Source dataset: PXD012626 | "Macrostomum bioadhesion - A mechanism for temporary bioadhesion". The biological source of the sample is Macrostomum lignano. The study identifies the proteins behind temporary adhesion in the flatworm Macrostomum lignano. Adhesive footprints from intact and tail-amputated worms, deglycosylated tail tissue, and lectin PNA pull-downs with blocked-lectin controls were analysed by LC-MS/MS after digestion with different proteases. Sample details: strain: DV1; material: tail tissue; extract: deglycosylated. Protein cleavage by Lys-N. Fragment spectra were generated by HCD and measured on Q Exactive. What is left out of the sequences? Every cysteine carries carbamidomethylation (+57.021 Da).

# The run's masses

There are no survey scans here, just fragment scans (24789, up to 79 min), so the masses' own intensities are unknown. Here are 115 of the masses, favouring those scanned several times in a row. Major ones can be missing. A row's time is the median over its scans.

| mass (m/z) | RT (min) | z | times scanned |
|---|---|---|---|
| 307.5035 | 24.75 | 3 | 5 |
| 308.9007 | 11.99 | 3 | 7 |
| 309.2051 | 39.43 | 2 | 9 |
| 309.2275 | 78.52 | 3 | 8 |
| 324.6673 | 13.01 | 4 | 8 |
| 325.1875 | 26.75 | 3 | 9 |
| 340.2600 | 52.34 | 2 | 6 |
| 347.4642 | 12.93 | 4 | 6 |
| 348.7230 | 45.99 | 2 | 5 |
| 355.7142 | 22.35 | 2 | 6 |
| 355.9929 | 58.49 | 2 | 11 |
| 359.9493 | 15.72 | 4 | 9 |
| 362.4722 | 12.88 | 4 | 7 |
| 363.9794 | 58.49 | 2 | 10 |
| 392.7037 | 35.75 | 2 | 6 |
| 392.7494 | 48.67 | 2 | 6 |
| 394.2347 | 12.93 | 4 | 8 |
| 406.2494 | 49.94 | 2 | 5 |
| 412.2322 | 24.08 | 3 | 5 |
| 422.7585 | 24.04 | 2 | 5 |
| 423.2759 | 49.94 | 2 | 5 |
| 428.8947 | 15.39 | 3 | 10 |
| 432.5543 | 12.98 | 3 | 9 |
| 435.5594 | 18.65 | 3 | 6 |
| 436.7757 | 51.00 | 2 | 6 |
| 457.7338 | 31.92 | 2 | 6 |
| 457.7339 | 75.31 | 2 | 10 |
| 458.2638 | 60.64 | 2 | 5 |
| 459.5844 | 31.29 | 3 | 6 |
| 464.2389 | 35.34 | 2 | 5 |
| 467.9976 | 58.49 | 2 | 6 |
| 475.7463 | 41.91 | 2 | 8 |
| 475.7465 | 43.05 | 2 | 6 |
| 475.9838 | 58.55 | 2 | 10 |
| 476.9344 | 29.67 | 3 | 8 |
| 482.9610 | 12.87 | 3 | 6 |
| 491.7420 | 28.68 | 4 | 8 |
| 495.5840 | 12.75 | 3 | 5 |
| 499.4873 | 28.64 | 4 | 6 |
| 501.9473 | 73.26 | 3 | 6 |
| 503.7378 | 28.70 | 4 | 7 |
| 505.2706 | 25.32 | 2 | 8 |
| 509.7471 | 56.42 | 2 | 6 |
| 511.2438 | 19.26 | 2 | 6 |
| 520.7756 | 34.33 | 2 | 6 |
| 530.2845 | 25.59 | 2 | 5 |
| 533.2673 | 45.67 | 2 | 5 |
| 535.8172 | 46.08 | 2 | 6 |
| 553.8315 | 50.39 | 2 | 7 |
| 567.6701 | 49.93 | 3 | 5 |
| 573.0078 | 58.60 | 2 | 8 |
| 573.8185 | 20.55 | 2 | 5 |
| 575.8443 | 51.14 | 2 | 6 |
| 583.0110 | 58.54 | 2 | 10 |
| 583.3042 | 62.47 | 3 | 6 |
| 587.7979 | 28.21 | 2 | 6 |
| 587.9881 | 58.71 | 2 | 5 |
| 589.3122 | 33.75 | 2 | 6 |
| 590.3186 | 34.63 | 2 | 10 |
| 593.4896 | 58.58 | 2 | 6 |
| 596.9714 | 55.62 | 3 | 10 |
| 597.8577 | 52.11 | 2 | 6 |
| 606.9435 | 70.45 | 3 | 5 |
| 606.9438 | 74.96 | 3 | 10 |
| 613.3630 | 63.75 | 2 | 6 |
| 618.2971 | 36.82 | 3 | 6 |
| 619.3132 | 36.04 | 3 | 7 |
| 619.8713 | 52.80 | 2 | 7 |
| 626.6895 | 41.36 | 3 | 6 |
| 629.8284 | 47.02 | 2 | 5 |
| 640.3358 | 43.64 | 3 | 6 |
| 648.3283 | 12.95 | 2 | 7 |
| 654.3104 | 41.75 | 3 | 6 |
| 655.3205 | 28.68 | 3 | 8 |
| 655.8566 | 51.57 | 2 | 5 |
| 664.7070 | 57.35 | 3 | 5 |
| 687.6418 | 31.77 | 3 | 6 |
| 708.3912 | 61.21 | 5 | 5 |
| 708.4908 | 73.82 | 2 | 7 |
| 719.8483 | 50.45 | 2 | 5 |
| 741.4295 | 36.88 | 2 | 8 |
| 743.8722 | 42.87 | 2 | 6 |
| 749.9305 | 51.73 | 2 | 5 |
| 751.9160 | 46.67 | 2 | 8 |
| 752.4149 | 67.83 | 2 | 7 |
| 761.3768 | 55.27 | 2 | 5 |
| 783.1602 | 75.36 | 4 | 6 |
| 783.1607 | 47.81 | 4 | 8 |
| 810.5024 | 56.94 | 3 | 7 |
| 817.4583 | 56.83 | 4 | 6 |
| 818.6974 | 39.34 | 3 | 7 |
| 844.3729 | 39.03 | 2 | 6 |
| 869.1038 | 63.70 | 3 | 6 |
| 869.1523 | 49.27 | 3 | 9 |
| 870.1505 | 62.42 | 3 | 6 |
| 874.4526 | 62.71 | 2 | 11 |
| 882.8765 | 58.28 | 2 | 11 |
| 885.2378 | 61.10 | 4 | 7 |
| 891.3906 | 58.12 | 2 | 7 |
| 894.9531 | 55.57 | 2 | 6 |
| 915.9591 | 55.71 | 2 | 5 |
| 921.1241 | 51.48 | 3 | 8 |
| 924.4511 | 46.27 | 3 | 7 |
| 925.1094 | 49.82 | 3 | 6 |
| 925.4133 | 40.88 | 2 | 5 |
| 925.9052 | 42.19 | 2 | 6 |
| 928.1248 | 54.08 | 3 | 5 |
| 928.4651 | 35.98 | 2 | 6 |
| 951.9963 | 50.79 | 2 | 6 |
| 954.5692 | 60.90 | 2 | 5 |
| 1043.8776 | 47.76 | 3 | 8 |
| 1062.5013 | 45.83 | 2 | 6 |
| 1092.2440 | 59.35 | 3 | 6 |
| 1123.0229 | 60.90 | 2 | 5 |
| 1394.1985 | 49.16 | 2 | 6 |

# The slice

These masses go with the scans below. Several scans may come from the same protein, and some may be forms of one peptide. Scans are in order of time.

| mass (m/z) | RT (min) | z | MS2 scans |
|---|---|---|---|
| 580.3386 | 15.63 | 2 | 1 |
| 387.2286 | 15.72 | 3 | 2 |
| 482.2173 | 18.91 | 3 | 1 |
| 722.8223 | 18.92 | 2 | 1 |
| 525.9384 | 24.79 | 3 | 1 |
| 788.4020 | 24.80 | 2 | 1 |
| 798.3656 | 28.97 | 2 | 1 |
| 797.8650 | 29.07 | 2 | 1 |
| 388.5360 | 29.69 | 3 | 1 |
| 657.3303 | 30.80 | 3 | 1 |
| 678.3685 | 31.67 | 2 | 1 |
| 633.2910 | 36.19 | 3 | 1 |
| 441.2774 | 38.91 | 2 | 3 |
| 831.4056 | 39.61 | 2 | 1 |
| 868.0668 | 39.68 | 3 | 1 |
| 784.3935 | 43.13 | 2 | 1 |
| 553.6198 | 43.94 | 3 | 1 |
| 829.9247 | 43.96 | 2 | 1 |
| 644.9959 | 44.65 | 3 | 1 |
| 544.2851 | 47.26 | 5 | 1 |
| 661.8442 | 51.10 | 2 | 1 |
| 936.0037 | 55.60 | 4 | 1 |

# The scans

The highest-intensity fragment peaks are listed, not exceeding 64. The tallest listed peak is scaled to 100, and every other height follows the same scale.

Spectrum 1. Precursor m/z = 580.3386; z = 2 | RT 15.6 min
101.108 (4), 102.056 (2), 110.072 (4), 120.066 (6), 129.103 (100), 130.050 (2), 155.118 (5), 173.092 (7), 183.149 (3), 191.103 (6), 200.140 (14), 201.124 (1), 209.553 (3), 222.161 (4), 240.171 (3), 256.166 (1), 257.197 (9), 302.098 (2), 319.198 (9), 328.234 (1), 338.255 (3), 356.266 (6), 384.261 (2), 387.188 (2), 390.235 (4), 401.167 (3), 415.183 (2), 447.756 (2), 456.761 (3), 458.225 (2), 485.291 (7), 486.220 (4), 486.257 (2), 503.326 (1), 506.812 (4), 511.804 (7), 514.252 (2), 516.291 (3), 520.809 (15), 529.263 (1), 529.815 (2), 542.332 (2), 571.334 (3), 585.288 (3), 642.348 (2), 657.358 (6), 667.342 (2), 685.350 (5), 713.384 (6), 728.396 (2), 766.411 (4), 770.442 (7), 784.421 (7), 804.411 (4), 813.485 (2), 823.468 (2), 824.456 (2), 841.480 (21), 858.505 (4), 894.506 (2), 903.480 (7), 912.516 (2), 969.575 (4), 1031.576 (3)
Suggested sequence: KKVGEDIAKAT [99%]
What each peak is:
- a1, 101.11
- y1-H2O, 102.06
- y1, 120.07
- y2-H2O, 173.09
- y2, 191.10
- int AK, 200.14
- b2-NH3, 240.17
- b2, 257.20
- int GED, 302.10
- y3, 319.20
- b3-H2O, 338.26
- b3, 356.27
- int IAKA, 384.26
- y4, 390.24
- int VGED, 401.17
- int GEDI, 415.18
- b9^2+, 485.29
- b10-H2O^2+, 511.80
- y10^2+, 516.29
- b10^2+, 520.81
- b5, 542.33
- parent-H2O^2+, 571.33
- b6, 657.36
- b7, 770.44
- y8, 804.41
- a8, 813.49
- b8-H2O, 823.47
- b8-NH3, 824.46
- b8, 841.48
- y9, 903.48
- b9, 969.58
- y10, 1031.58

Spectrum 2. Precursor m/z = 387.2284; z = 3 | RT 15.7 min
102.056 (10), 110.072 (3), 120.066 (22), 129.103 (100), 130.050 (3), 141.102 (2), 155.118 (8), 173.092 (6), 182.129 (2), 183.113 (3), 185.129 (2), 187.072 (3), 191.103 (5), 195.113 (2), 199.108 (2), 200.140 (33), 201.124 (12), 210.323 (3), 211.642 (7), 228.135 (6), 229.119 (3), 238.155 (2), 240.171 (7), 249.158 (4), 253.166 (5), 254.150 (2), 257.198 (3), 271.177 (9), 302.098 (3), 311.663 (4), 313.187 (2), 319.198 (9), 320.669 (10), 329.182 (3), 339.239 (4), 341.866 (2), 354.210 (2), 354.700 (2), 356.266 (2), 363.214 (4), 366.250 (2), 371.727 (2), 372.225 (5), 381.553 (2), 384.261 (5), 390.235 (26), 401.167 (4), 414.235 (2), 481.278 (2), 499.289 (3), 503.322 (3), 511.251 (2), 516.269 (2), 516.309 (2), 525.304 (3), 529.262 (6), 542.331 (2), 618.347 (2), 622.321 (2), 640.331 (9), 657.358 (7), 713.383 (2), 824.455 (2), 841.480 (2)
The same neutral mass as scan 1, at another charge and at about the same time. Recurring here: that scan's b3, b5, b6, b8, y1, y2, y3 and y4.
Suggested sequence: KKVGEDIAKAT [99%]
What each peak is:
- y1-H2O, 102.06
- y1, 120.07
- b2^2+, 129.10
- y2-H2O, 173.09
- int IA, 185.13
- int GE, 187.07
- y2, 191.10
- int AK, 200.14
- int DI-CO, 201.12
- int DI, 229.12
- b2-NH3, 240.17
- b2, 257.20
- int AKA, 271.18
- int GED, 302.10
- y3, 319.20
- b6-NH3^2+, 320.67
- b6^2+, 329.18
- b3-NH3, 339.24
- b3, 356.27
- y4-H2O, 372.23
- parent-NH3^3+, 381.55
- int IAKA, 384.26
- y4, 390.24
- int VGED, 401.17
- int KVGE, 414.24
- y5, 503.32
- b5-NH3, 525.30
- b5, 542.33
- y6, 618.35
- b6-NH3, 640.33
- b6, 657.36
- b8-NH3, 824.46
- b8, 841.48

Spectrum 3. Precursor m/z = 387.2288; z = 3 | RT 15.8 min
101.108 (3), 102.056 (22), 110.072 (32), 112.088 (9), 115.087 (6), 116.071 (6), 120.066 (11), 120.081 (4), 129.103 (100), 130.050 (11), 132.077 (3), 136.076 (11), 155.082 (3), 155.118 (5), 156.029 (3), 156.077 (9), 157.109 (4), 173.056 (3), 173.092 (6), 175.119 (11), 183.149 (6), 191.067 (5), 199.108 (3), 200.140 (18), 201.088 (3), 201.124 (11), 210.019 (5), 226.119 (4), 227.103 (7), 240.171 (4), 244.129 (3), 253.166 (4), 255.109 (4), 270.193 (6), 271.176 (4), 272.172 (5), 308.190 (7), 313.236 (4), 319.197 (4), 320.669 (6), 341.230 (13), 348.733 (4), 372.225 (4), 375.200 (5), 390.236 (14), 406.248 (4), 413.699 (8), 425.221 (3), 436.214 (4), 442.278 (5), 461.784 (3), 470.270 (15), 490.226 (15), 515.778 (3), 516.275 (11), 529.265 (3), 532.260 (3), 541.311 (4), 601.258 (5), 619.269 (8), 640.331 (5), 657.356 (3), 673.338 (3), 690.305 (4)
The same precursor as scan 2 and at about the same time. The peaks in common include scan 2's b2^2+, b6, y1, y3 and y4.
Suggested sequence: KKVGEDIAKAT [99%]
What each peak is:
- a1, 101.11
- y1-H2O, 102.06
- y1, 120.07
- b2^2+, 129.10
- y2-H2O, 173.09
- b2-NH3, 240.17
- int AKA, 271.18
- y3, 319.20
- b6-NH3^2+, 320.67
- y4-H2O, 372.23
- y4, 390.24
- b6-NH3, 640.33
- b6, 657.36

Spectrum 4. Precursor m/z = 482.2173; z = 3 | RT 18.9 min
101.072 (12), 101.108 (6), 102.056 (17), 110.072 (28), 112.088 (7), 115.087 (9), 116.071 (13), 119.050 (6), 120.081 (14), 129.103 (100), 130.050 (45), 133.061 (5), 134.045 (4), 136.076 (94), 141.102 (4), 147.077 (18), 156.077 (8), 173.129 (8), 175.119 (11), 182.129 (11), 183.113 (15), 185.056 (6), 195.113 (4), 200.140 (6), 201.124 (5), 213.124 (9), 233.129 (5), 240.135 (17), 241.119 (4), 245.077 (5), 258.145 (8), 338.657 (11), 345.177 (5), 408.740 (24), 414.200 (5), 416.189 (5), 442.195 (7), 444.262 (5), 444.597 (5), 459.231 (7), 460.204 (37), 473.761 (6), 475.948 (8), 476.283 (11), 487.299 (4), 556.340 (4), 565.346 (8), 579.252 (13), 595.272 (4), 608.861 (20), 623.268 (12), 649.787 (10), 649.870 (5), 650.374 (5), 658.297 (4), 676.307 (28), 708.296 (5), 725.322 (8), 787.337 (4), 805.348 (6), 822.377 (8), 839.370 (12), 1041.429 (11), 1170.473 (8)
Suggested sequence: KESDYPYRGSDQ [99%]
What each peak is:
- Q immonium, 101.07
- a1, 101.11
- E immonium, 102.06
- R-NH3 immonium, 112.09
- y1-NH3, 130.05
- Y immonium, 136.08
- y1, 147.08
- b2-H2O, 240.14
- b2-NH3, 241.12
- y2-NH3, 245.08
- b2, 258.15
- b3, 345.18
- int RGSD, 416.19
- b7^2+, 442.20
- b4, 460.20
- a5, 595.27
- b5, 623.27
- b11^2+, 649.79
- int PYRGSD, 676.31
- y6-NH3, 708.30
- y6, 725.32
- y7-NH3, 805.35
- y7, 822.38
- y10-NH3, 1170.47

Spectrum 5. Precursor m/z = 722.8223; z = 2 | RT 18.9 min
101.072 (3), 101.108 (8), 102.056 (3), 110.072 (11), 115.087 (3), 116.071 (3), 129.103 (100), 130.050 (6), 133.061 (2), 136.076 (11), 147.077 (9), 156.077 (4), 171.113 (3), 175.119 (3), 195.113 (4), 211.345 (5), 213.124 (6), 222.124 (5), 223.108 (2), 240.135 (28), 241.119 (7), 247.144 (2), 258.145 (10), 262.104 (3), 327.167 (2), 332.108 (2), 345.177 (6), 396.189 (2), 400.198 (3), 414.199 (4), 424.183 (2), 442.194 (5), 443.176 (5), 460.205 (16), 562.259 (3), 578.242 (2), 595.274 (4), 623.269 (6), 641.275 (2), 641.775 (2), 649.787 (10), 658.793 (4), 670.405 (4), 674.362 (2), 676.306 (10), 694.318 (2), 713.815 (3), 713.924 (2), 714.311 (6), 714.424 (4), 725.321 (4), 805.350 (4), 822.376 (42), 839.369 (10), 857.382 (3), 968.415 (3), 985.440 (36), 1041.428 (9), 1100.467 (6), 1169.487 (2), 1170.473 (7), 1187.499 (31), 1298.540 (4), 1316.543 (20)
Same neutral mass as scan 4, at another charge and at about the same time. Recurring here: scan 4's b3, b4, b5, b7^2+, b11^2+, y1, y6 and y7.
Suggested sequence: KESDYPYRGSDQ [99%]
What each peak is:
- Q immonium, 101.07
- a1, 101.11
- E immonium, 102.06
- y1-NH3, 130.05
- Y immonium, 136.08
- y1, 147.08
- b2-H2O, 240.14
- b2-NH3, 241.12
- b2, 258.15
- y2, 262.10
- b3-H2O, 327.17
- y3-NH3, 332.11
- b3, 345.18
- b7^2+, 442.19
- b4-NH3, 443.18
- b4, 460.21
- y5, 562.26
- a5, 595.27
- b5, 623.27
- b11-NH3^2+, 641.28
- b11-NH3^2+ M+1, 641.78
- b11^2+, 649.79
- int PYRGSD, 676.31
- parent-H2O^2+, 713.82
- parent-NH3^2+, 714.31
- y6, 725.32
- y7-NH3, 805.35
- y7, 822.38
- y8-NH3, 968.42
- y8, 985.44
- y9, 1100.47
- y10-H2O, 1169.49
- y10-NH3, 1170.47
- y10, 1187.50
- y11, 1316.54

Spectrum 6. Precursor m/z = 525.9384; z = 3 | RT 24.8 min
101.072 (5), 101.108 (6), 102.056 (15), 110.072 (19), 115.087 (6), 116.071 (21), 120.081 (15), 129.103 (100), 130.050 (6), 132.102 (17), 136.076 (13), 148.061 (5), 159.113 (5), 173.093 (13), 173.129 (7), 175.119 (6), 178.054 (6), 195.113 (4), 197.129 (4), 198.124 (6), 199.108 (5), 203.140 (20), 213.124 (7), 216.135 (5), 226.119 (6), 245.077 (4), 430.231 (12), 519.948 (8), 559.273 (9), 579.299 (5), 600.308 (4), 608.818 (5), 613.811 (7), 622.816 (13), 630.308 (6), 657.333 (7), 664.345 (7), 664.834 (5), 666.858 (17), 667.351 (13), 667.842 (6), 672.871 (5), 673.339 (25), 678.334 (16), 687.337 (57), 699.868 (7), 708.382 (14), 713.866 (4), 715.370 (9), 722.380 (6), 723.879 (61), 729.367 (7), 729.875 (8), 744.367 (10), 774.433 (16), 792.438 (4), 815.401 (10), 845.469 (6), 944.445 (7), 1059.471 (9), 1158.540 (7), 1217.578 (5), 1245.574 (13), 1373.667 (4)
Suggested sequence: KSVDEASGIRNSEIA [99%]
What each peak is:
- a1, 101.11
- E immonium, 102.06
- b2-H2O, 198.12
- b2-NH3, 199.11
- y2, 203.14
- b2, 216.14
- b4, 430.23
- b5, 559.27
- b11^2+, 579.30
- b12-H2O^2+, 613.81
- b12^2+, 622.82
- b6, 630.31
- b13-H2O^2+, 678.33
- b13^2+, 687.34
- b13, 1373.67

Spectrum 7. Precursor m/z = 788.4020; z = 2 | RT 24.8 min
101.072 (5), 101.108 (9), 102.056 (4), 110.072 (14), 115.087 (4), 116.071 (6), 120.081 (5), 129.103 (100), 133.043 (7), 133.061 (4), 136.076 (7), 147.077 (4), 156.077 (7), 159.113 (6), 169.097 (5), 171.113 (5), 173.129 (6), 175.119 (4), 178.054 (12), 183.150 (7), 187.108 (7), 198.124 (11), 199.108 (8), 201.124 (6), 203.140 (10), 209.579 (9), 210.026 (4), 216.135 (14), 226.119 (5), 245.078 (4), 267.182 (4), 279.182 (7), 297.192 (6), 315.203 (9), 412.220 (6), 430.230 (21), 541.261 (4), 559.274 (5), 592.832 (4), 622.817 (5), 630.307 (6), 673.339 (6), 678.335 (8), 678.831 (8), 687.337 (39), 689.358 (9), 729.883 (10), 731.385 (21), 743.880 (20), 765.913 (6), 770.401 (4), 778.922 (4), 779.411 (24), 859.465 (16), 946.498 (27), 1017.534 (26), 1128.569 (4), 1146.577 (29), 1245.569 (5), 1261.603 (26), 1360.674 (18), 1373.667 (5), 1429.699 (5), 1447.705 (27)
Same neutral mass as scan 6, in a different charge state and at about the same time. Shared peaks include scan 6's b2, b4, b5, b6, b12^2+, b13, b13^2+ and y2.
Suggested sequence: KSVDEASGIRNSEIA [99%]
What each peak is:
- a1, 101.11
- E immonium, 102.06
- int SV-CO, 159.11
- int SV-H2O, 169.10
- int GI, 171.11
- int SV, 187.11
- b2-H2O, 198.12
- b2-NH3, 199.11
- y2, 203.14
- b2, 216.14
- int DE, 245.08
- b3-H2O, 297.19
- b3, 315.20
- b4-H2O, 412.22
- b4, 430.23
- b5-H2O, 541.26
- b5, 559.27
- b12^2+, 622.82
- b6, 630.31
- b13-H2O^2+, 678.34
- b13-NH3^2+, 678.83
- b13^2+, 687.34
- y6, 689.36
- b14^2+, 743.88
- y8, 859.47
- y9, 946.50
- y10, 1017.53
- y11-H2O, 1128.57
- y11, 1146.58
- y12, 1261.60
- y13, 1360.67
- b13, 1373.67
- y14-H2O, 1429.70
- y14, 1447.71

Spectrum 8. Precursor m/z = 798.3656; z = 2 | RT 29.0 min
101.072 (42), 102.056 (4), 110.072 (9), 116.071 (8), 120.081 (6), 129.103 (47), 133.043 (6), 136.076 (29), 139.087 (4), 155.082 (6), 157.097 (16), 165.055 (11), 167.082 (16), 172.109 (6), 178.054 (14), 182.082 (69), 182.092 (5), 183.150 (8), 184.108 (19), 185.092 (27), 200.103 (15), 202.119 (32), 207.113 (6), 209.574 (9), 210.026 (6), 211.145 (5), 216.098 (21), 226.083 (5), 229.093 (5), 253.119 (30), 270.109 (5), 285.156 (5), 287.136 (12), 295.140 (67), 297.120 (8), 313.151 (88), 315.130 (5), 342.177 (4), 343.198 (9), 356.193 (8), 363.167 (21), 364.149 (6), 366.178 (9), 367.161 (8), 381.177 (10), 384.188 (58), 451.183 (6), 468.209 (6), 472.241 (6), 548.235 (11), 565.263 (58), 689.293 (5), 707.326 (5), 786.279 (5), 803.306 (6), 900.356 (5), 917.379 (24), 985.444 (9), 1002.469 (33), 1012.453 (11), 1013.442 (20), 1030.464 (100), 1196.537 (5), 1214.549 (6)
Suggested sequence: KVDEGCNGGLPSQAY at M+1 [99%]
What each peak is:
- Q immonium, 101.07
- E immonium, 102.06
- C(cam) immonium, 133.04
- Y immonium, 136.08
- y1, 182.08
- b2-NH3, 211.15
- int NGG, 229.09
- y2, 253.12
- int SQA, 287.14
- int PSQ-H2O, 295.14
- int PSQ, 313.15
- int NGGL, 342.18
- b3, 343.20
- y3-H2O, 363.17
- y3-NH3, 364.15
- y3, 381.18
- int PSQA, 384.19
- y4-NH3, 451.18
- y4, 468.21
- b4, 472.24
- y5-NH3, 548.24
- y5, 565.26
- b6, 689.29
- b14^2+, 707.33
- b9-NH3, 900.36
- b9, 917.38
- a10, 1002.47
- b10-H2O, 1012.45
- b10-NH3, 1013.44
- b10, 1030.46
- b12-H2O, 1196.54
- b12, 1214.55

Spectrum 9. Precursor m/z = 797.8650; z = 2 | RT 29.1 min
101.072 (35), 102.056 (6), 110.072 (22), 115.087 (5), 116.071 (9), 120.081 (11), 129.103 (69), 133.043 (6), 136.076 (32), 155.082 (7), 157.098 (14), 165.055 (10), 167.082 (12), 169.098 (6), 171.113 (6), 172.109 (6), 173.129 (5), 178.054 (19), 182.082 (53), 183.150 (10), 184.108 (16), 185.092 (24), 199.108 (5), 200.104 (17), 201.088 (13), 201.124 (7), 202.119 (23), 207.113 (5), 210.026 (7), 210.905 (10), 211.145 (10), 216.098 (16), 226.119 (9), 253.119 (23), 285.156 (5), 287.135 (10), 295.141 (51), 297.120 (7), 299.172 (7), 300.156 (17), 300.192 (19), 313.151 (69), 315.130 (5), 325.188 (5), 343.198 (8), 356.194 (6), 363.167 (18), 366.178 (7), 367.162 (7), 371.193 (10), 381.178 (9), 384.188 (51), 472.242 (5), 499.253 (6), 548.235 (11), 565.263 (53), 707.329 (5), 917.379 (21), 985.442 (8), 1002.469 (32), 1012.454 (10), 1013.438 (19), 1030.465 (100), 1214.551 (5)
Suggested sequence: KVDEGCNGGLPSQAY [99%]
What each peak is:
- Q immonium, 101.07
- E immonium, 102.06
- C(cam) immonium, 133.04
- Y immonium, 136.08
- y1, 182.08
- b2-NH3, 211.15
- y2, 253.12
- int SQA, 287.14
- int PSQ-H2O, 295.14
- int PSQ, 313.15
- b3-H2O, 325.19
- b3, 343.20
- y3-H2O, 363.17
- y3, 381.18
- int PSQA, 384.19
- b4, 472.24
- y5-NH3, 548.24
- y5, 565.26
- b14^2+, 707.33
- b9, 917.38
- a10, 1002.47
- b10-H2O, 1012.45
- b10-NH3, 1013.44
- b10, 1030.47
- b12, 1214.55

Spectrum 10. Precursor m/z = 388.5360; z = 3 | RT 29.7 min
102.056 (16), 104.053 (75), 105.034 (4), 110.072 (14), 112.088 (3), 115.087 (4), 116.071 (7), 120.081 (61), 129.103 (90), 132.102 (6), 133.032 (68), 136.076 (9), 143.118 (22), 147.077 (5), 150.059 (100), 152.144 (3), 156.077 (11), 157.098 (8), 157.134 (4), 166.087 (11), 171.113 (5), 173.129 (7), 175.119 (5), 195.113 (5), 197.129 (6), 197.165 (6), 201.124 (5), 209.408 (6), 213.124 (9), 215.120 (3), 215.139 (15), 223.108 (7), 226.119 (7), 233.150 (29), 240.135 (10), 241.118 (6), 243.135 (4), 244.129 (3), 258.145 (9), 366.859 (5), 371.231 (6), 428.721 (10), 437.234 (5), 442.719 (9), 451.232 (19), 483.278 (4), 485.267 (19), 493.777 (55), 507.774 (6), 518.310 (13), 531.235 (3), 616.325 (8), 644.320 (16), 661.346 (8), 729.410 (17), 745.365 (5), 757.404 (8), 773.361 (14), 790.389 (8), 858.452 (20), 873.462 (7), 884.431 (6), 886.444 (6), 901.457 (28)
Suggested sequence: KEIERMGGLM [90%]
What each peak is:
- E immonium, 102.06
- M immonium, 104.05
- R-NH3 immonium, 112.09
- y1, 150.06
- b2-H2O, 240.14
- b2-NH3, 241.12
- b2, 258.15
- b3, 371.23
- b8-NH3^2+, 442.72
- b8^2+, 451.23
- b9^2+, 507.77
- a8, 873.46
- b8-NH3, 884.43
- b8, 901.46

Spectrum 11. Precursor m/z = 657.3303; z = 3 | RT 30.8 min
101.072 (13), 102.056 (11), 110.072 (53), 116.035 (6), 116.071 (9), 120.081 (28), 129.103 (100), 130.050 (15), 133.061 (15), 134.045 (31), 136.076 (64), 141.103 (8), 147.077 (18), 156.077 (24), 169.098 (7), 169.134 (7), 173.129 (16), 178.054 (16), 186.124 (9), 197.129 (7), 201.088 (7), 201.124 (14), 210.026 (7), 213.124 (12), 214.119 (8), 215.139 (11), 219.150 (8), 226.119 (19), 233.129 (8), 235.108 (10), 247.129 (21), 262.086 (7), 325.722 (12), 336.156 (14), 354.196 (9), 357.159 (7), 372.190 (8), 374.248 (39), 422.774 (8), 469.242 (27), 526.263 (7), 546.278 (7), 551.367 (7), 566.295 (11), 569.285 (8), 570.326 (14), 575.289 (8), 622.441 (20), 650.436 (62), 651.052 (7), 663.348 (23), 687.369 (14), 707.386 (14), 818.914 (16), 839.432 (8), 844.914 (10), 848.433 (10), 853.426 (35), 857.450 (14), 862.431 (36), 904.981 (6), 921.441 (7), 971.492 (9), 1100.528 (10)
Suggested sequence: KNVLDHYENPRNVGSLD [99%]
What each peak is:
- E immonium, 102.06
- H immonium, 110.07
- y1-H2O, 116.04
- y1, 134.05
- Y immonium, 136.08
- b4-H2O^2+, 219.15
- b2-NH3, 226.12
- y2, 247.13
- b6^2+, 354.20
- y7-NH3^2+, 372.19
- b5, 570.33
- b6, 707.39
- b14^2+, 818.91
- y8-H2O, 839.43
- b7-NH3, 853.43
- y8, 857.45
- b15^2+, 862.43
- y16^2+, 921.44
- y9, 971.49
- y10, 1100.53

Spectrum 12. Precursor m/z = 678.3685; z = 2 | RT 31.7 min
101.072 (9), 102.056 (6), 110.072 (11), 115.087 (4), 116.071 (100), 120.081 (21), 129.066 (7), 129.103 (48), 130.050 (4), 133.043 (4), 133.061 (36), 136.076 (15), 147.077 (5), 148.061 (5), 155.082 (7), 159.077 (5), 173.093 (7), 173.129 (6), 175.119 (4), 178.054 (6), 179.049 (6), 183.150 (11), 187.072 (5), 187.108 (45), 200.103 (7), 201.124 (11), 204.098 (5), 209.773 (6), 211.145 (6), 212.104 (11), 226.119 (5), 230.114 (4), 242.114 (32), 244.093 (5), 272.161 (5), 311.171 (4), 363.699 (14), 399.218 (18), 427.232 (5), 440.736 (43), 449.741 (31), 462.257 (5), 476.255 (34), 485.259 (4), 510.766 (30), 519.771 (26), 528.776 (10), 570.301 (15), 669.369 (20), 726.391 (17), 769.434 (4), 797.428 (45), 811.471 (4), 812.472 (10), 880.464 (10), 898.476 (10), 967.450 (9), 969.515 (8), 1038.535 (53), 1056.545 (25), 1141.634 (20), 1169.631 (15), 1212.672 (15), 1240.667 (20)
Suggested sequence: RAVGGEVGATASLAP [99%]
What each peak is:
- int GA-CO, 101.07
- E immonium, 102.06
- y1, 116.07
- int GA, 129.07
- int AT-H2O, 155.08
- int AS, 159.08
- int AT, 173.09
- int SL-CO, 173.13
- int GE, 187.07
- y2, 187.11
- int SL, 201.12
- int GAT-H2O, 212.10
- int GAT, 230.11
- int GGE, 244.09
- int ASL, 272.16
- b8^2+, 363.70
- b9^2+, 399.22
- b10-H2O^2+, 440.74
- b10^2+, 449.74
- b11-H2O^2+, 476.26
- b11^2+, 485.26
- b12-H2O^2+, 519.77
- b12^2+, 528.78
- b6, 570.30
- b7, 669.37
- b8, 726.39
- a9, 769.43
- b9, 797.43
- b10-H2O, 880.46
- b10, 898.48
- b11, 969.52
- b12-H2O, 1038.54
- b12, 1056.55
- a13, 1141.63
- b13, 1169.63
- a14, 1212.67
- b14, 1240.67

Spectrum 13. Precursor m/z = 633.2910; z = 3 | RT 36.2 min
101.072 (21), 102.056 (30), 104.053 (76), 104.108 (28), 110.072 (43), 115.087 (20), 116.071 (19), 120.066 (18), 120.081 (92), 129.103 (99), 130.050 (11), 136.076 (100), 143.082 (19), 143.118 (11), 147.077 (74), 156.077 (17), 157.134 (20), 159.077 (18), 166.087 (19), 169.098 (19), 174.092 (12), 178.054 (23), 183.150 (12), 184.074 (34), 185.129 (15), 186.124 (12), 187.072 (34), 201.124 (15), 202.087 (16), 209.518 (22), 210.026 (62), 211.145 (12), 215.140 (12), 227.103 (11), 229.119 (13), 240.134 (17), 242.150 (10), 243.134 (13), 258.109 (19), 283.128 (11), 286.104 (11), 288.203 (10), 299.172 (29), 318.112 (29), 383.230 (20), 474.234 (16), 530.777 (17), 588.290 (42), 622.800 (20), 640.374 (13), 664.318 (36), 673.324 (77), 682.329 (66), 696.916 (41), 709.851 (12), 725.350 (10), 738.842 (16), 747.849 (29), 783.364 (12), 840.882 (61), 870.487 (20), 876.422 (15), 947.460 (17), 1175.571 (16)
Suggested sequence: KREFGEEALDSTMADAAG [99%]
What each peak is:
- E immonium, 102.06
- M immonium, 104.05
- F immonium, 120.08
- y2, 147.08
- int ADA, 258.11
- int MAD, 318.11
- b8^2+, 474.23
- b9^2+, 530.78
- b10^2+, 588.29
- b11-H2O^2+, 622.80
- b12-H2O^2+, 673.32
- b12^2+, 682.33
- b13-H2O^2+, 738.84
- b13^2+, 747.85
- b14^2+, 783.36
- b15^2+, 840.88
- b7, 876.42
- b8, 947.46
- b10, 1175.57

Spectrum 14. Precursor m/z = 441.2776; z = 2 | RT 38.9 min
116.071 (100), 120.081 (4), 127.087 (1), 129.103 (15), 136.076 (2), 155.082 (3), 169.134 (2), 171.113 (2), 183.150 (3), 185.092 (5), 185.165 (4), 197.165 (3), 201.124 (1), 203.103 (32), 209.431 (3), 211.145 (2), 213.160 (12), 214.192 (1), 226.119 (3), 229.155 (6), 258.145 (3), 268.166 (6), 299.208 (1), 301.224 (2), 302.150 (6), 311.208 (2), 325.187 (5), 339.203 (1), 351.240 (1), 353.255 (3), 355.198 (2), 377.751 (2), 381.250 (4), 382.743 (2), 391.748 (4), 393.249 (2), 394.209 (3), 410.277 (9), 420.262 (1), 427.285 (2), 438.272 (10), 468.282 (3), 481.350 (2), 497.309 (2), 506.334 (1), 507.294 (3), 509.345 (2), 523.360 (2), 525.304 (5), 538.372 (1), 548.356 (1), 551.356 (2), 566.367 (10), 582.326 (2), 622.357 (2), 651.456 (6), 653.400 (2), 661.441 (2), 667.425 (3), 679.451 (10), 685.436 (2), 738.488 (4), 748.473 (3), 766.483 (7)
Suggested sequence: KIGPLGLSP [99%]
What each peak is:
- y1, 116.07
- int GP-CO, 127.09
- int GP, 155.08
- int IG, 171.11
- int PL-CO, 183.15
- y2-H2O, 185.09
- int LS, 201.12
- y2, 203.10
- int PL, 211.15
- a2, 214.19
- int GLS, 258.15
- int IGP, 268.17
- b3, 299.21
- int GPLG, 325.19
- y4-H2O, 355.20
- int IGPL, 381.25
- y5-H2O, 468.28
- a5, 481.35
- b5, 509.35
- a6, 538.37
- b6-H2O, 548.36
- b6, 566.37
- y7-H2O, 622.36
- a7, 651.46
- b7-H2O, 661.44
- b7, 679.45
- a8, 738.49
- b8-H2O, 748.47
- b8, 766.48

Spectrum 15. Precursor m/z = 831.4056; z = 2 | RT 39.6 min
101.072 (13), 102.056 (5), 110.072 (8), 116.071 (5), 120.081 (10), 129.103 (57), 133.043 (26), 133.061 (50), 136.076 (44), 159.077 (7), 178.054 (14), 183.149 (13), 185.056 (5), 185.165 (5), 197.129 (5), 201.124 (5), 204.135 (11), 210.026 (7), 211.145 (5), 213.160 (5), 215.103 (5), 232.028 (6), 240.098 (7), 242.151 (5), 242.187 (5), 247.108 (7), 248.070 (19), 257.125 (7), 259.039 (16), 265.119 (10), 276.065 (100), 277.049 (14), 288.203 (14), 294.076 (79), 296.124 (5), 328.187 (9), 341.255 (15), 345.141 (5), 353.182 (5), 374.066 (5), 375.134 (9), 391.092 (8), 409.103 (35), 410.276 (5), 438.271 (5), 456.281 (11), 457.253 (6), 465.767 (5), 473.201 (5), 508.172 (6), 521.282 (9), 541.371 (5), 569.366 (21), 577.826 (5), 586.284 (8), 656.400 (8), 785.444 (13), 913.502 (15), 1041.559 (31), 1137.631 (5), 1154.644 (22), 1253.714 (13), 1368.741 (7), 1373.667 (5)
Suggested sequence: KLVDLSEQQLVDCD [99%]
What each peak is:
- Q immonium, 101.07
- E immonium, 102.06
- C(cam) immonium, 133.04
- int LV-CO, 185.17
- int LS, 201.12
- int LV, 213.16
- int VD, 215.10
- int QL, 242.15
- b2, 242.19
- int QQ, 257.13
- y2-H2O, 276.07
- y2, 294.08
- int LVD, 328.19
- b3, 341.26
- int SEQ, 345.14
- int VDC, 375.13
- y3-H2O, 391.09
- y3, 409.10
- b4-H2O, 438.27
- b4, 456.28
- b8^2+, 457.25
- int SEQQ, 473.20
- y4, 508.17
- b9^2+, 521.28
- a5, 541.37
- b5, 569.37
- b10^2+, 577.83
- b6, 656.40
- b7, 785.44
- b8, 913.50
- b9, 1041.56
- b10, 1154.64
- b11, 1253.71
- b12, 1368.74

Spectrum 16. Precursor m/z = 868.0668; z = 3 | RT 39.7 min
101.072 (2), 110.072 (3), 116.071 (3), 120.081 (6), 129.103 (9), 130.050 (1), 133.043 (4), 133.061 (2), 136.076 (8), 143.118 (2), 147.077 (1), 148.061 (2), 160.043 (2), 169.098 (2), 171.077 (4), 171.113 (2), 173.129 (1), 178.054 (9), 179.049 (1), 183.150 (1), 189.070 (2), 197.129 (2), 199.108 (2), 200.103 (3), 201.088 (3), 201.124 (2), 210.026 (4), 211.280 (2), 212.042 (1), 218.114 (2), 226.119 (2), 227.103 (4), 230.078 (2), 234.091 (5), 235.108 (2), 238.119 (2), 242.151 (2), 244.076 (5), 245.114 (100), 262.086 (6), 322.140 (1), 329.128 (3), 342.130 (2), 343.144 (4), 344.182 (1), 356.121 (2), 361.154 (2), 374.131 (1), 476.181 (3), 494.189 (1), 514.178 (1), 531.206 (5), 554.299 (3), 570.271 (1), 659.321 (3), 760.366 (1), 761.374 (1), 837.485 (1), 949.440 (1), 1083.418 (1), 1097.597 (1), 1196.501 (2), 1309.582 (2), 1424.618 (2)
Suggested sequence: CTVDGSNPHDIIDKVNDGSYAVPE [90%]
What each peak is:
- H immonium, 110.07
- y1-H2O, 130.05
- a1, 133.04
- Y immonium, 136.08
- int AV-CO, 143.12
- y1, 148.06
- int AV, 171.11
- int TV-CO, 173.13
- int VP, 197.13
- int TV, 201.12
- y2-H2O, 227.10
- int ND, 230.08
- a2, 234.09
- int YA, 235.11
- b2-H2O, 244.08
- y2, 245.11
- b2, 262.09
- int SYA, 322.14
- b3-H2O, 343.14
- y3, 344.18
- b3, 361.15
- int DGSN, 374.13
- b4, 476.18
- b10, 1083.42
- b11, 1196.50
- b12, 1309.58
- b13, 1424.62

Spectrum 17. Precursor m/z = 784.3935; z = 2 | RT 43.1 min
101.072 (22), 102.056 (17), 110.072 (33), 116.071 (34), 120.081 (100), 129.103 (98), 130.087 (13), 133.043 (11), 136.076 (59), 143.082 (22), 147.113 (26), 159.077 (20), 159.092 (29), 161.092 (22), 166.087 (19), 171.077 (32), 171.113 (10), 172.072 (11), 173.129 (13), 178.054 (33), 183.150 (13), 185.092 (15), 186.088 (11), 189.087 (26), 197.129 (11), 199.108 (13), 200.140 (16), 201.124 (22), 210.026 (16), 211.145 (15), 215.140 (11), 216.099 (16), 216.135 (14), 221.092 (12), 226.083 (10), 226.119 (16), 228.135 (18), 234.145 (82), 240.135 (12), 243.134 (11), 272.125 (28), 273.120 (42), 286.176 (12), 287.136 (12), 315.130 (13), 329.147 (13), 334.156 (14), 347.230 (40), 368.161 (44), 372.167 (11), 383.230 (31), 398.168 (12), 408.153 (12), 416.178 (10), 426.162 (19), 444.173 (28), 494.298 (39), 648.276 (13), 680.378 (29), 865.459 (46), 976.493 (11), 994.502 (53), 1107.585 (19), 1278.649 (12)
Suggested sequence: STTGNIEGQWFISK [99%]
What each peak is:
- Q immonium, 101.07
- E immonium, 102.06
- F immonium, 120.08
- y1-H2O, 129.10
- y1-NH3, 130.09
- y1, 147.11
- int TG, 159.08
- W immonium, 159.09
- a2, 161.09
- b2-H2O, 171.08
- int GN, 172.07
- int IS-CO, 173.13
- int GQ, 186.09
- b2, 189.09
- int NI-CO, 200.14
- int IS, 201.12
- int IE-CO, 215.14
- y2-H2O, 216.14
- int NI, 228.14
- y2, 234.15
- int IE, 243.13
- b3-H2O, 272.13
- int TGN, 273.12
- int EGQ, 315.13
- b4-H2O, 329.15
- int WF, 334.16
- y3, 347.23
- int GQW, 372.17
- b5-NH3, 444.17
- y4, 494.30
- y5, 680.38
- y7, 865.46
- y8-H2O, 976.49
- y8, 994.50
- y9, 1107.59
- y11, 1278.65

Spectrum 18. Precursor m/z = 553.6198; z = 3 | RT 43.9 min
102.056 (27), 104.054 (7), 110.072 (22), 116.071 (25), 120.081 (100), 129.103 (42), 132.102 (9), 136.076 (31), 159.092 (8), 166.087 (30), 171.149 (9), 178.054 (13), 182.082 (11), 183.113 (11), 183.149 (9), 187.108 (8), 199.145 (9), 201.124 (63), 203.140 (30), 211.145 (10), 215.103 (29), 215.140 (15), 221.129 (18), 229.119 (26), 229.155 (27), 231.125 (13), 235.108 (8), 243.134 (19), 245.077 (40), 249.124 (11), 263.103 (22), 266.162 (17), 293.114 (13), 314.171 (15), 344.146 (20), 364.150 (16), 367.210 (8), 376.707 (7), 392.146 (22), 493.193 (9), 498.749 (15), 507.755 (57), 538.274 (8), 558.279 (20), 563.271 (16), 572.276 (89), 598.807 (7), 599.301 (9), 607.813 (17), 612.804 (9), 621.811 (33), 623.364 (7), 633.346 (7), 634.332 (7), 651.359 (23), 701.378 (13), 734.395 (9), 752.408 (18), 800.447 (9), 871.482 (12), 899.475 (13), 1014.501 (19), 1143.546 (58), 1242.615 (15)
Suggested sequence: KHTGNITFDEVVDIA [99%]
What each peak is:
- E immonium, 102.06
- H immonium, 110.07
- F immonium, 120.08
- int VV-CO, 171.15
- int VD-CO, 187.11
- int VV, 199.15
- int EV-CO, 201.12
- y2, 203.14
- int VD, 215.10
- int IT, 215.14
- int TF-CO, 221.13
- int EV, 229.12
- int FD-CO, 235.11
- int DE, 245.08
- int TF, 249.12
- int FD, 263.10
- b2, 266.16
- int VVD, 314.17
- int DEV, 344.15
- int TFD, 364.15
- b3, 367.21
- b7^2+, 376.71
- int FDE, 392.15
- int TFDE, 493.19
- b9-H2O^2+, 498.75
- b9^2+, 507.76
- b5, 538.27
- b10-H2O^2+, 563.27
- b10^2+, 572.28
- b11-H2O^2+, 612.80
- b11^2+, 621.81
- a6, 623.36
- b6-H2O, 633.35
- b6-NH3, 634.33
- b6, 651.36
- b7-H2O, 734.40
- b7, 752.41
- a8, 871.48
- b8, 899.48
- b9, 1014.50
- b10, 1143.55
- b11, 1242.62

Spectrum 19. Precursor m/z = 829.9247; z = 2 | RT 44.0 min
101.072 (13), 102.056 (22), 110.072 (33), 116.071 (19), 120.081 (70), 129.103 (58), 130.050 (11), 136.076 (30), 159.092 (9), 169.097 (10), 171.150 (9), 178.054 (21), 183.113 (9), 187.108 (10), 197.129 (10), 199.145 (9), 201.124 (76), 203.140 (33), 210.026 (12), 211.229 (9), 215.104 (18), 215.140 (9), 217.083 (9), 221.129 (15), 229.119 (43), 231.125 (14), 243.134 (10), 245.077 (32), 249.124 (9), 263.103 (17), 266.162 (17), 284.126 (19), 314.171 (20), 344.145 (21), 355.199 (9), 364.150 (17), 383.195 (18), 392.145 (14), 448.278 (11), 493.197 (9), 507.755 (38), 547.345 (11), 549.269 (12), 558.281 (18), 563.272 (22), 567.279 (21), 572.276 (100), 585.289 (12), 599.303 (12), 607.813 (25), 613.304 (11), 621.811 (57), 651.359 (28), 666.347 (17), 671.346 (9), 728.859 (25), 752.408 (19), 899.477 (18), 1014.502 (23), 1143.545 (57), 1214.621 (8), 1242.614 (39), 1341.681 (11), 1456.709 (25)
Same neutral mass as scan 18, at another charge and at about the same time. Recurring here: that scan's b8, b9, b9^2+, b10, b10^2+, b11, b11^2+ and y2.
Suggested sequence: KHTGNITFDEVVDIA [99%]
What each peak is:
- E immonium, 102.06
- H immonium, 110.07
- F immonium, 120.08
- int VV-CO, 171.15
- int VD-CO, 187.11
- int IT-H2O, 197.13
- int VV, 199.15
- int EV-CO, 201.12
- y2, 203.14
- int VD, 215.10
- int IT, 215.14
- int DE-CO, 217.08
- int TF-CO, 221.13
- int EV, 229.12
- int DE, 245.08
- int TF, 249.12
- int FD, 263.10
- b2, 266.16
- int VVD, 314.17
- int DEV, 344.15
- int TFD, 364.15
- int FDE, 392.15
- int TFDE, 493.20
- b9^2+, 507.76
- b10-H2O^2+, 563.27
- b10^2+, 572.28
- b11-NH3^2+, 613.30
- b11^2+, 621.81
- b6, 651.36
- b12^2+, 671.35
- b13^2+, 728.86
- b7, 752.41
- b8, 899.48
- b9, 1014.50
- b10, 1143.55
- a11, 1214.62
- b11, 1242.61
- b12, 1341.68
- b13, 1456.71

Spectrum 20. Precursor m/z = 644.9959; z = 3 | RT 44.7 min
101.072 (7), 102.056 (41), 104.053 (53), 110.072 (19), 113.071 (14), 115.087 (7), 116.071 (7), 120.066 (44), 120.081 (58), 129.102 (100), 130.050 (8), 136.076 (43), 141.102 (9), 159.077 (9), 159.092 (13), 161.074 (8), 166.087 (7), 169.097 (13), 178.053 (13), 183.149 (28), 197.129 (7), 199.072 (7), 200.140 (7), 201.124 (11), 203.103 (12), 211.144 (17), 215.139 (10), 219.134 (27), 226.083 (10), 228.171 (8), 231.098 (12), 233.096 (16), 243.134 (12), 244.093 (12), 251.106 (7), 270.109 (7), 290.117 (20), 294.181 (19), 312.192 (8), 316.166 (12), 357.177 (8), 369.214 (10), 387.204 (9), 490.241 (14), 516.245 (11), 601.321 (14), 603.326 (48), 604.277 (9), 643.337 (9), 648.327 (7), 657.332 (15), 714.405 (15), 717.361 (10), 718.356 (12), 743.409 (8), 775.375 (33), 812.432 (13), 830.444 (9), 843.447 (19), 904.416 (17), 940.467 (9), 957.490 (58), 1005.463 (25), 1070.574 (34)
Suggested sequence: none found
Some peaks fit a peptide that may have been co-isolated: KVPAFAESVTEGDIRWE [z=3] - b2 228.17, y3 490.24, y4 603.33, y5 718.36, b7 743.41, y6 775.38, b8 830.44, y7 904.42, y8 1005.46

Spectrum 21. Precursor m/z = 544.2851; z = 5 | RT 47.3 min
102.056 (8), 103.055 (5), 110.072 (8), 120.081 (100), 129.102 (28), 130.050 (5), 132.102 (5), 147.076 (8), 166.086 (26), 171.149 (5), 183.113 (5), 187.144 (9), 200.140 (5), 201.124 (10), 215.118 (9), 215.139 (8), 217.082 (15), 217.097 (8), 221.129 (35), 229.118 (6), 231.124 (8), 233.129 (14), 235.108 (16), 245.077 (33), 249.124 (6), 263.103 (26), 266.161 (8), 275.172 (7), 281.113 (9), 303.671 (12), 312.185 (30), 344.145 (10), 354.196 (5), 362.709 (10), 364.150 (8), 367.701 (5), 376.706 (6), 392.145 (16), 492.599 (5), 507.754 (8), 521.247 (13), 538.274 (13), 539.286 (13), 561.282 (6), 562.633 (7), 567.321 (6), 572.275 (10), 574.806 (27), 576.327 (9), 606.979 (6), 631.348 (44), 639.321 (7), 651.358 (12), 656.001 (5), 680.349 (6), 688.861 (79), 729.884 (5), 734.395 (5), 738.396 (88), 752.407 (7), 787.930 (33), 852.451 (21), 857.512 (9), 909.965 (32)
Compared with scan 18, this peptide measures about 1058.55 Da heavier. Shared peaks include that scan's b2, b5, b6, b7, b7^2+, b9^2+ and b10^2+.
Suggested sequence: KHTGNITFDEVVDIAKTMRPRSMA [99%]
What each peak is:
- E immonium, 102.06
- H immonium, 110.07
- F immonium, 120.08
- int IT-CO, 187.14
- int AK, 200.14
- int EV-CO, 201.12
- int IT, 215.14
- int DE-CO, 217.08
- int TF-CO, 221.13
- int EV, 229.12
- int FD-CO, 235.11
- int DE, 245.08
- int TF, 249.12
- int FD, 263.10
- b2, 266.16
- int DEV, 344.15
- int TFD, 364.15
- b7-H2O^2+, 367.70
- b7^2+, 376.71
- int FDE, 392.15
- y13^3+, 492.60
- b9^2+, 507.75
- b5-NH3, 521.25
- b5, 538.27
- y9^2+, 539.29
- y5, 561.28
- b10^2+, 572.28
- y10^2+, 574.81
- y16^3+, 606.98
- y11^2+, 631.35
- b6, 651.36
- y17^3+, 656.00
- y12-NH3^2+, 680.35
- y12^2+, 688.86
- y13-NH3^2+, 729.88
- b7-H2O, 734.40
- y13^2+, 738.40
- b7, 752.41
- y14^2+, 787.93
- y15^2+, 852.45
- y16^2+, 909.97

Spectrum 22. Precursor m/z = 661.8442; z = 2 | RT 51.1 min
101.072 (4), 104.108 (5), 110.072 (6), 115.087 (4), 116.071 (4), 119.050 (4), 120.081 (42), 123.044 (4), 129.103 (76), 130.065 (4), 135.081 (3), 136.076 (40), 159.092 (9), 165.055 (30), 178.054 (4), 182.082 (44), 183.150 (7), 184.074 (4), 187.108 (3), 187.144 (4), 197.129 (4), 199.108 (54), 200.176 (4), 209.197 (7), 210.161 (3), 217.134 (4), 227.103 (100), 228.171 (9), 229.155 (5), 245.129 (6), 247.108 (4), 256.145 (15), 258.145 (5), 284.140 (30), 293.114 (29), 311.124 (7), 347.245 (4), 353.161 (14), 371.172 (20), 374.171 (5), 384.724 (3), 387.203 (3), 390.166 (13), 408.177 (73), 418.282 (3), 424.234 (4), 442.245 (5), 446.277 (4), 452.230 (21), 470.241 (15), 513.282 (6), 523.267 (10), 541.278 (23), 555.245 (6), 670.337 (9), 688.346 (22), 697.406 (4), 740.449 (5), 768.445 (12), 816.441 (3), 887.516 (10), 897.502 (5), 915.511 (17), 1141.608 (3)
Suggested sequence: KVPWSVAFPEY [99%]
What each peak is:
- F immonium, 120.08
- Y immonium, 136.08
- W immonium, 159.09
- y1, 182.08
- a2, 200.18
- b2-H2O, 210.16
- b2, 228.17
- int SVA, 258.15
- y2-H2O, 293.11
- y2, 311.12
- int PWS-H2O, 353.16
- int PWS, 371.17
- int FPE, 374.17
- b7^2+, 384.72
- y3-H2O, 390.17
- y3, 408.18
- int VPWS, 470.24
- int PWSVA, 541.28
- y4, 555.25
- int PWSVAF, 688.35
- b6, 697.41
- a7, 740.45
- b7, 768.45
- a8, 887.52
- b8-H2O, 897.50
- b8, 915.51
- b10, 1141.61

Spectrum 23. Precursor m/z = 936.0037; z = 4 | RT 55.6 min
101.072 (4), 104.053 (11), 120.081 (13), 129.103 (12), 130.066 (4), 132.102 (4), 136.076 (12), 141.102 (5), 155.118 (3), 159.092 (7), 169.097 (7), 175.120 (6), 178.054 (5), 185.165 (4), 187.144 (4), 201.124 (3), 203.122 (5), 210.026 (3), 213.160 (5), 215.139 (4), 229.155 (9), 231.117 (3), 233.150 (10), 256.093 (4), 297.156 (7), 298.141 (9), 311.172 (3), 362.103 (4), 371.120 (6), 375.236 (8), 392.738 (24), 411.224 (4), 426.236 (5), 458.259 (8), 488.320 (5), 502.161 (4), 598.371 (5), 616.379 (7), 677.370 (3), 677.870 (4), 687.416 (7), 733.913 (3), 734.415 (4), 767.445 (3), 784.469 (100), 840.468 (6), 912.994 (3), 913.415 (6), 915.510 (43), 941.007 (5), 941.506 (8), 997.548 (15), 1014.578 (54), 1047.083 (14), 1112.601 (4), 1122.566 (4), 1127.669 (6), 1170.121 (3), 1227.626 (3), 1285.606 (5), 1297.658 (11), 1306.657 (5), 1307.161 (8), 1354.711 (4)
Suggested sequence: unassigned

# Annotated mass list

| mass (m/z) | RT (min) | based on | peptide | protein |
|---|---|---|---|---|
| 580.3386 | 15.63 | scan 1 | KKVGEDIAKAT | Large ribosomal subunit protein uL11 (A0A1I8JS00) |
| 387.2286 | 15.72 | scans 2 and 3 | KKVGEDIAKAT | Large ribosomal subunit protein uL11 (A0A1I8JS00) |
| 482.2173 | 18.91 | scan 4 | KESDYPYRGSDQ | Pept_C1 domain-containing protein (A0A1I8IVL0) |
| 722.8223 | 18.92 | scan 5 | KESDYPYRGSDQ | Pept_C1 domain-containing protein (A0A1I8IVL0) |
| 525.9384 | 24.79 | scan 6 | KSVDEASGIRNSEIA | Uncharacterized protein (A0A267E2K0) |
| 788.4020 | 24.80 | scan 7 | KSVDEASGIRNSEIA | Uncharacterized protein (A0A267E2K0) |
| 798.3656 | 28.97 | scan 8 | KVDEGCNGGLPSQAY at M+1 | Pept_C1 domain-containing protein (A0A1I8IVL0) |
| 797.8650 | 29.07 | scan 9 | KVDEGCNGGLPSQAY | Pept_C1 domain-containing protein (A0A1I8IVL0) |
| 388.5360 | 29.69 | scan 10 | KEIERMGGLM | Pept_C1 domain-containing protein (A0A1I8IVL0) |
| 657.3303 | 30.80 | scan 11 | KNVLDHYENPRNVGSLD | Uncharacterized protein (A0A267E2K0) |
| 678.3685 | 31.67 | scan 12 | RAVGGEVGATASLAP | Large ribosomal subunit protein uL11 (A0A1I8JS00) |
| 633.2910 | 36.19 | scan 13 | KREFGEEALDSTMADAAG | Nudix hydrolase domain-containing protein (A0A267DGM8) |
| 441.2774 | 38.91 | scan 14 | KIGPLGLSP | Large ribosomal subunit protein uL11 (A0A1I8JS00) |
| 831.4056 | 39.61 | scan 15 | KLVDLSEQQLVDCD | Pept_C1 domain-containing protein (A0A1I8IVL0) |
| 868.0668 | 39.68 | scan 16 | CTVDGSNPHDIIDKVNDGSYAVPE | Large ribosomal subunit protein uL11 (A0A1I8JS00) |
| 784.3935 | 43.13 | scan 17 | STTGNIEGQWFISK | Pept_C1 domain-containing protein (A0A1I8IVL0) |
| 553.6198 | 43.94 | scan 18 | KHTGNITFDEVVDIA | Large ribosomal subunit protein uL11 (A0A1I8JS00) |
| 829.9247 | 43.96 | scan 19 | KHTGNITFDEVVDIA | Large ribosomal subunit protein uL11 (A0A1I8JS00) |
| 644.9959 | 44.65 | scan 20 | no label | - |
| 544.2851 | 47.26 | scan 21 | KHTGNITFDEVVDIAKTMRPRSMA | Large ribosomal subunit protein uL11 (A0A1I8JS00) |
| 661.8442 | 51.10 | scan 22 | KVPWSVAFPEY | Nudix hydrolase domain-containing protein (A0A267DGM8) |
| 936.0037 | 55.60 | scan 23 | no label | - |

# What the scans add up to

- Scans 1, 2, 3, 12, 14, 16, 18, 19 and 21: 6 peptides of Large ribosomal subunit protein uL11 (A0A1I8JS00). These scans cover residues 184-218, 265-288 and 307-330 of its 330 residues.
- Scans 4, 5, 8, 9, 10, 15 and 17: 5 peptides of Pept_C1 domain-containing protein (A0A1I8IVL0). These scans cover residues 981-994 and 996-1046 of its 1166 residues.
- Scans 6, 7 and 11: 2 peptides of Uncharacterized protein (BOX15_Mlig025566g2, A0A267E2K0). These scans cover residues 28-44 and 103-117 of its 157 residues.
- Scans 13 and 22: 2 peptides of Nudix hydrolase domain-containing protein (BOX15_Mlig031650g1, A0A267DGM8). These scans cover residues 59-69 and 207-224 of its 317 residues.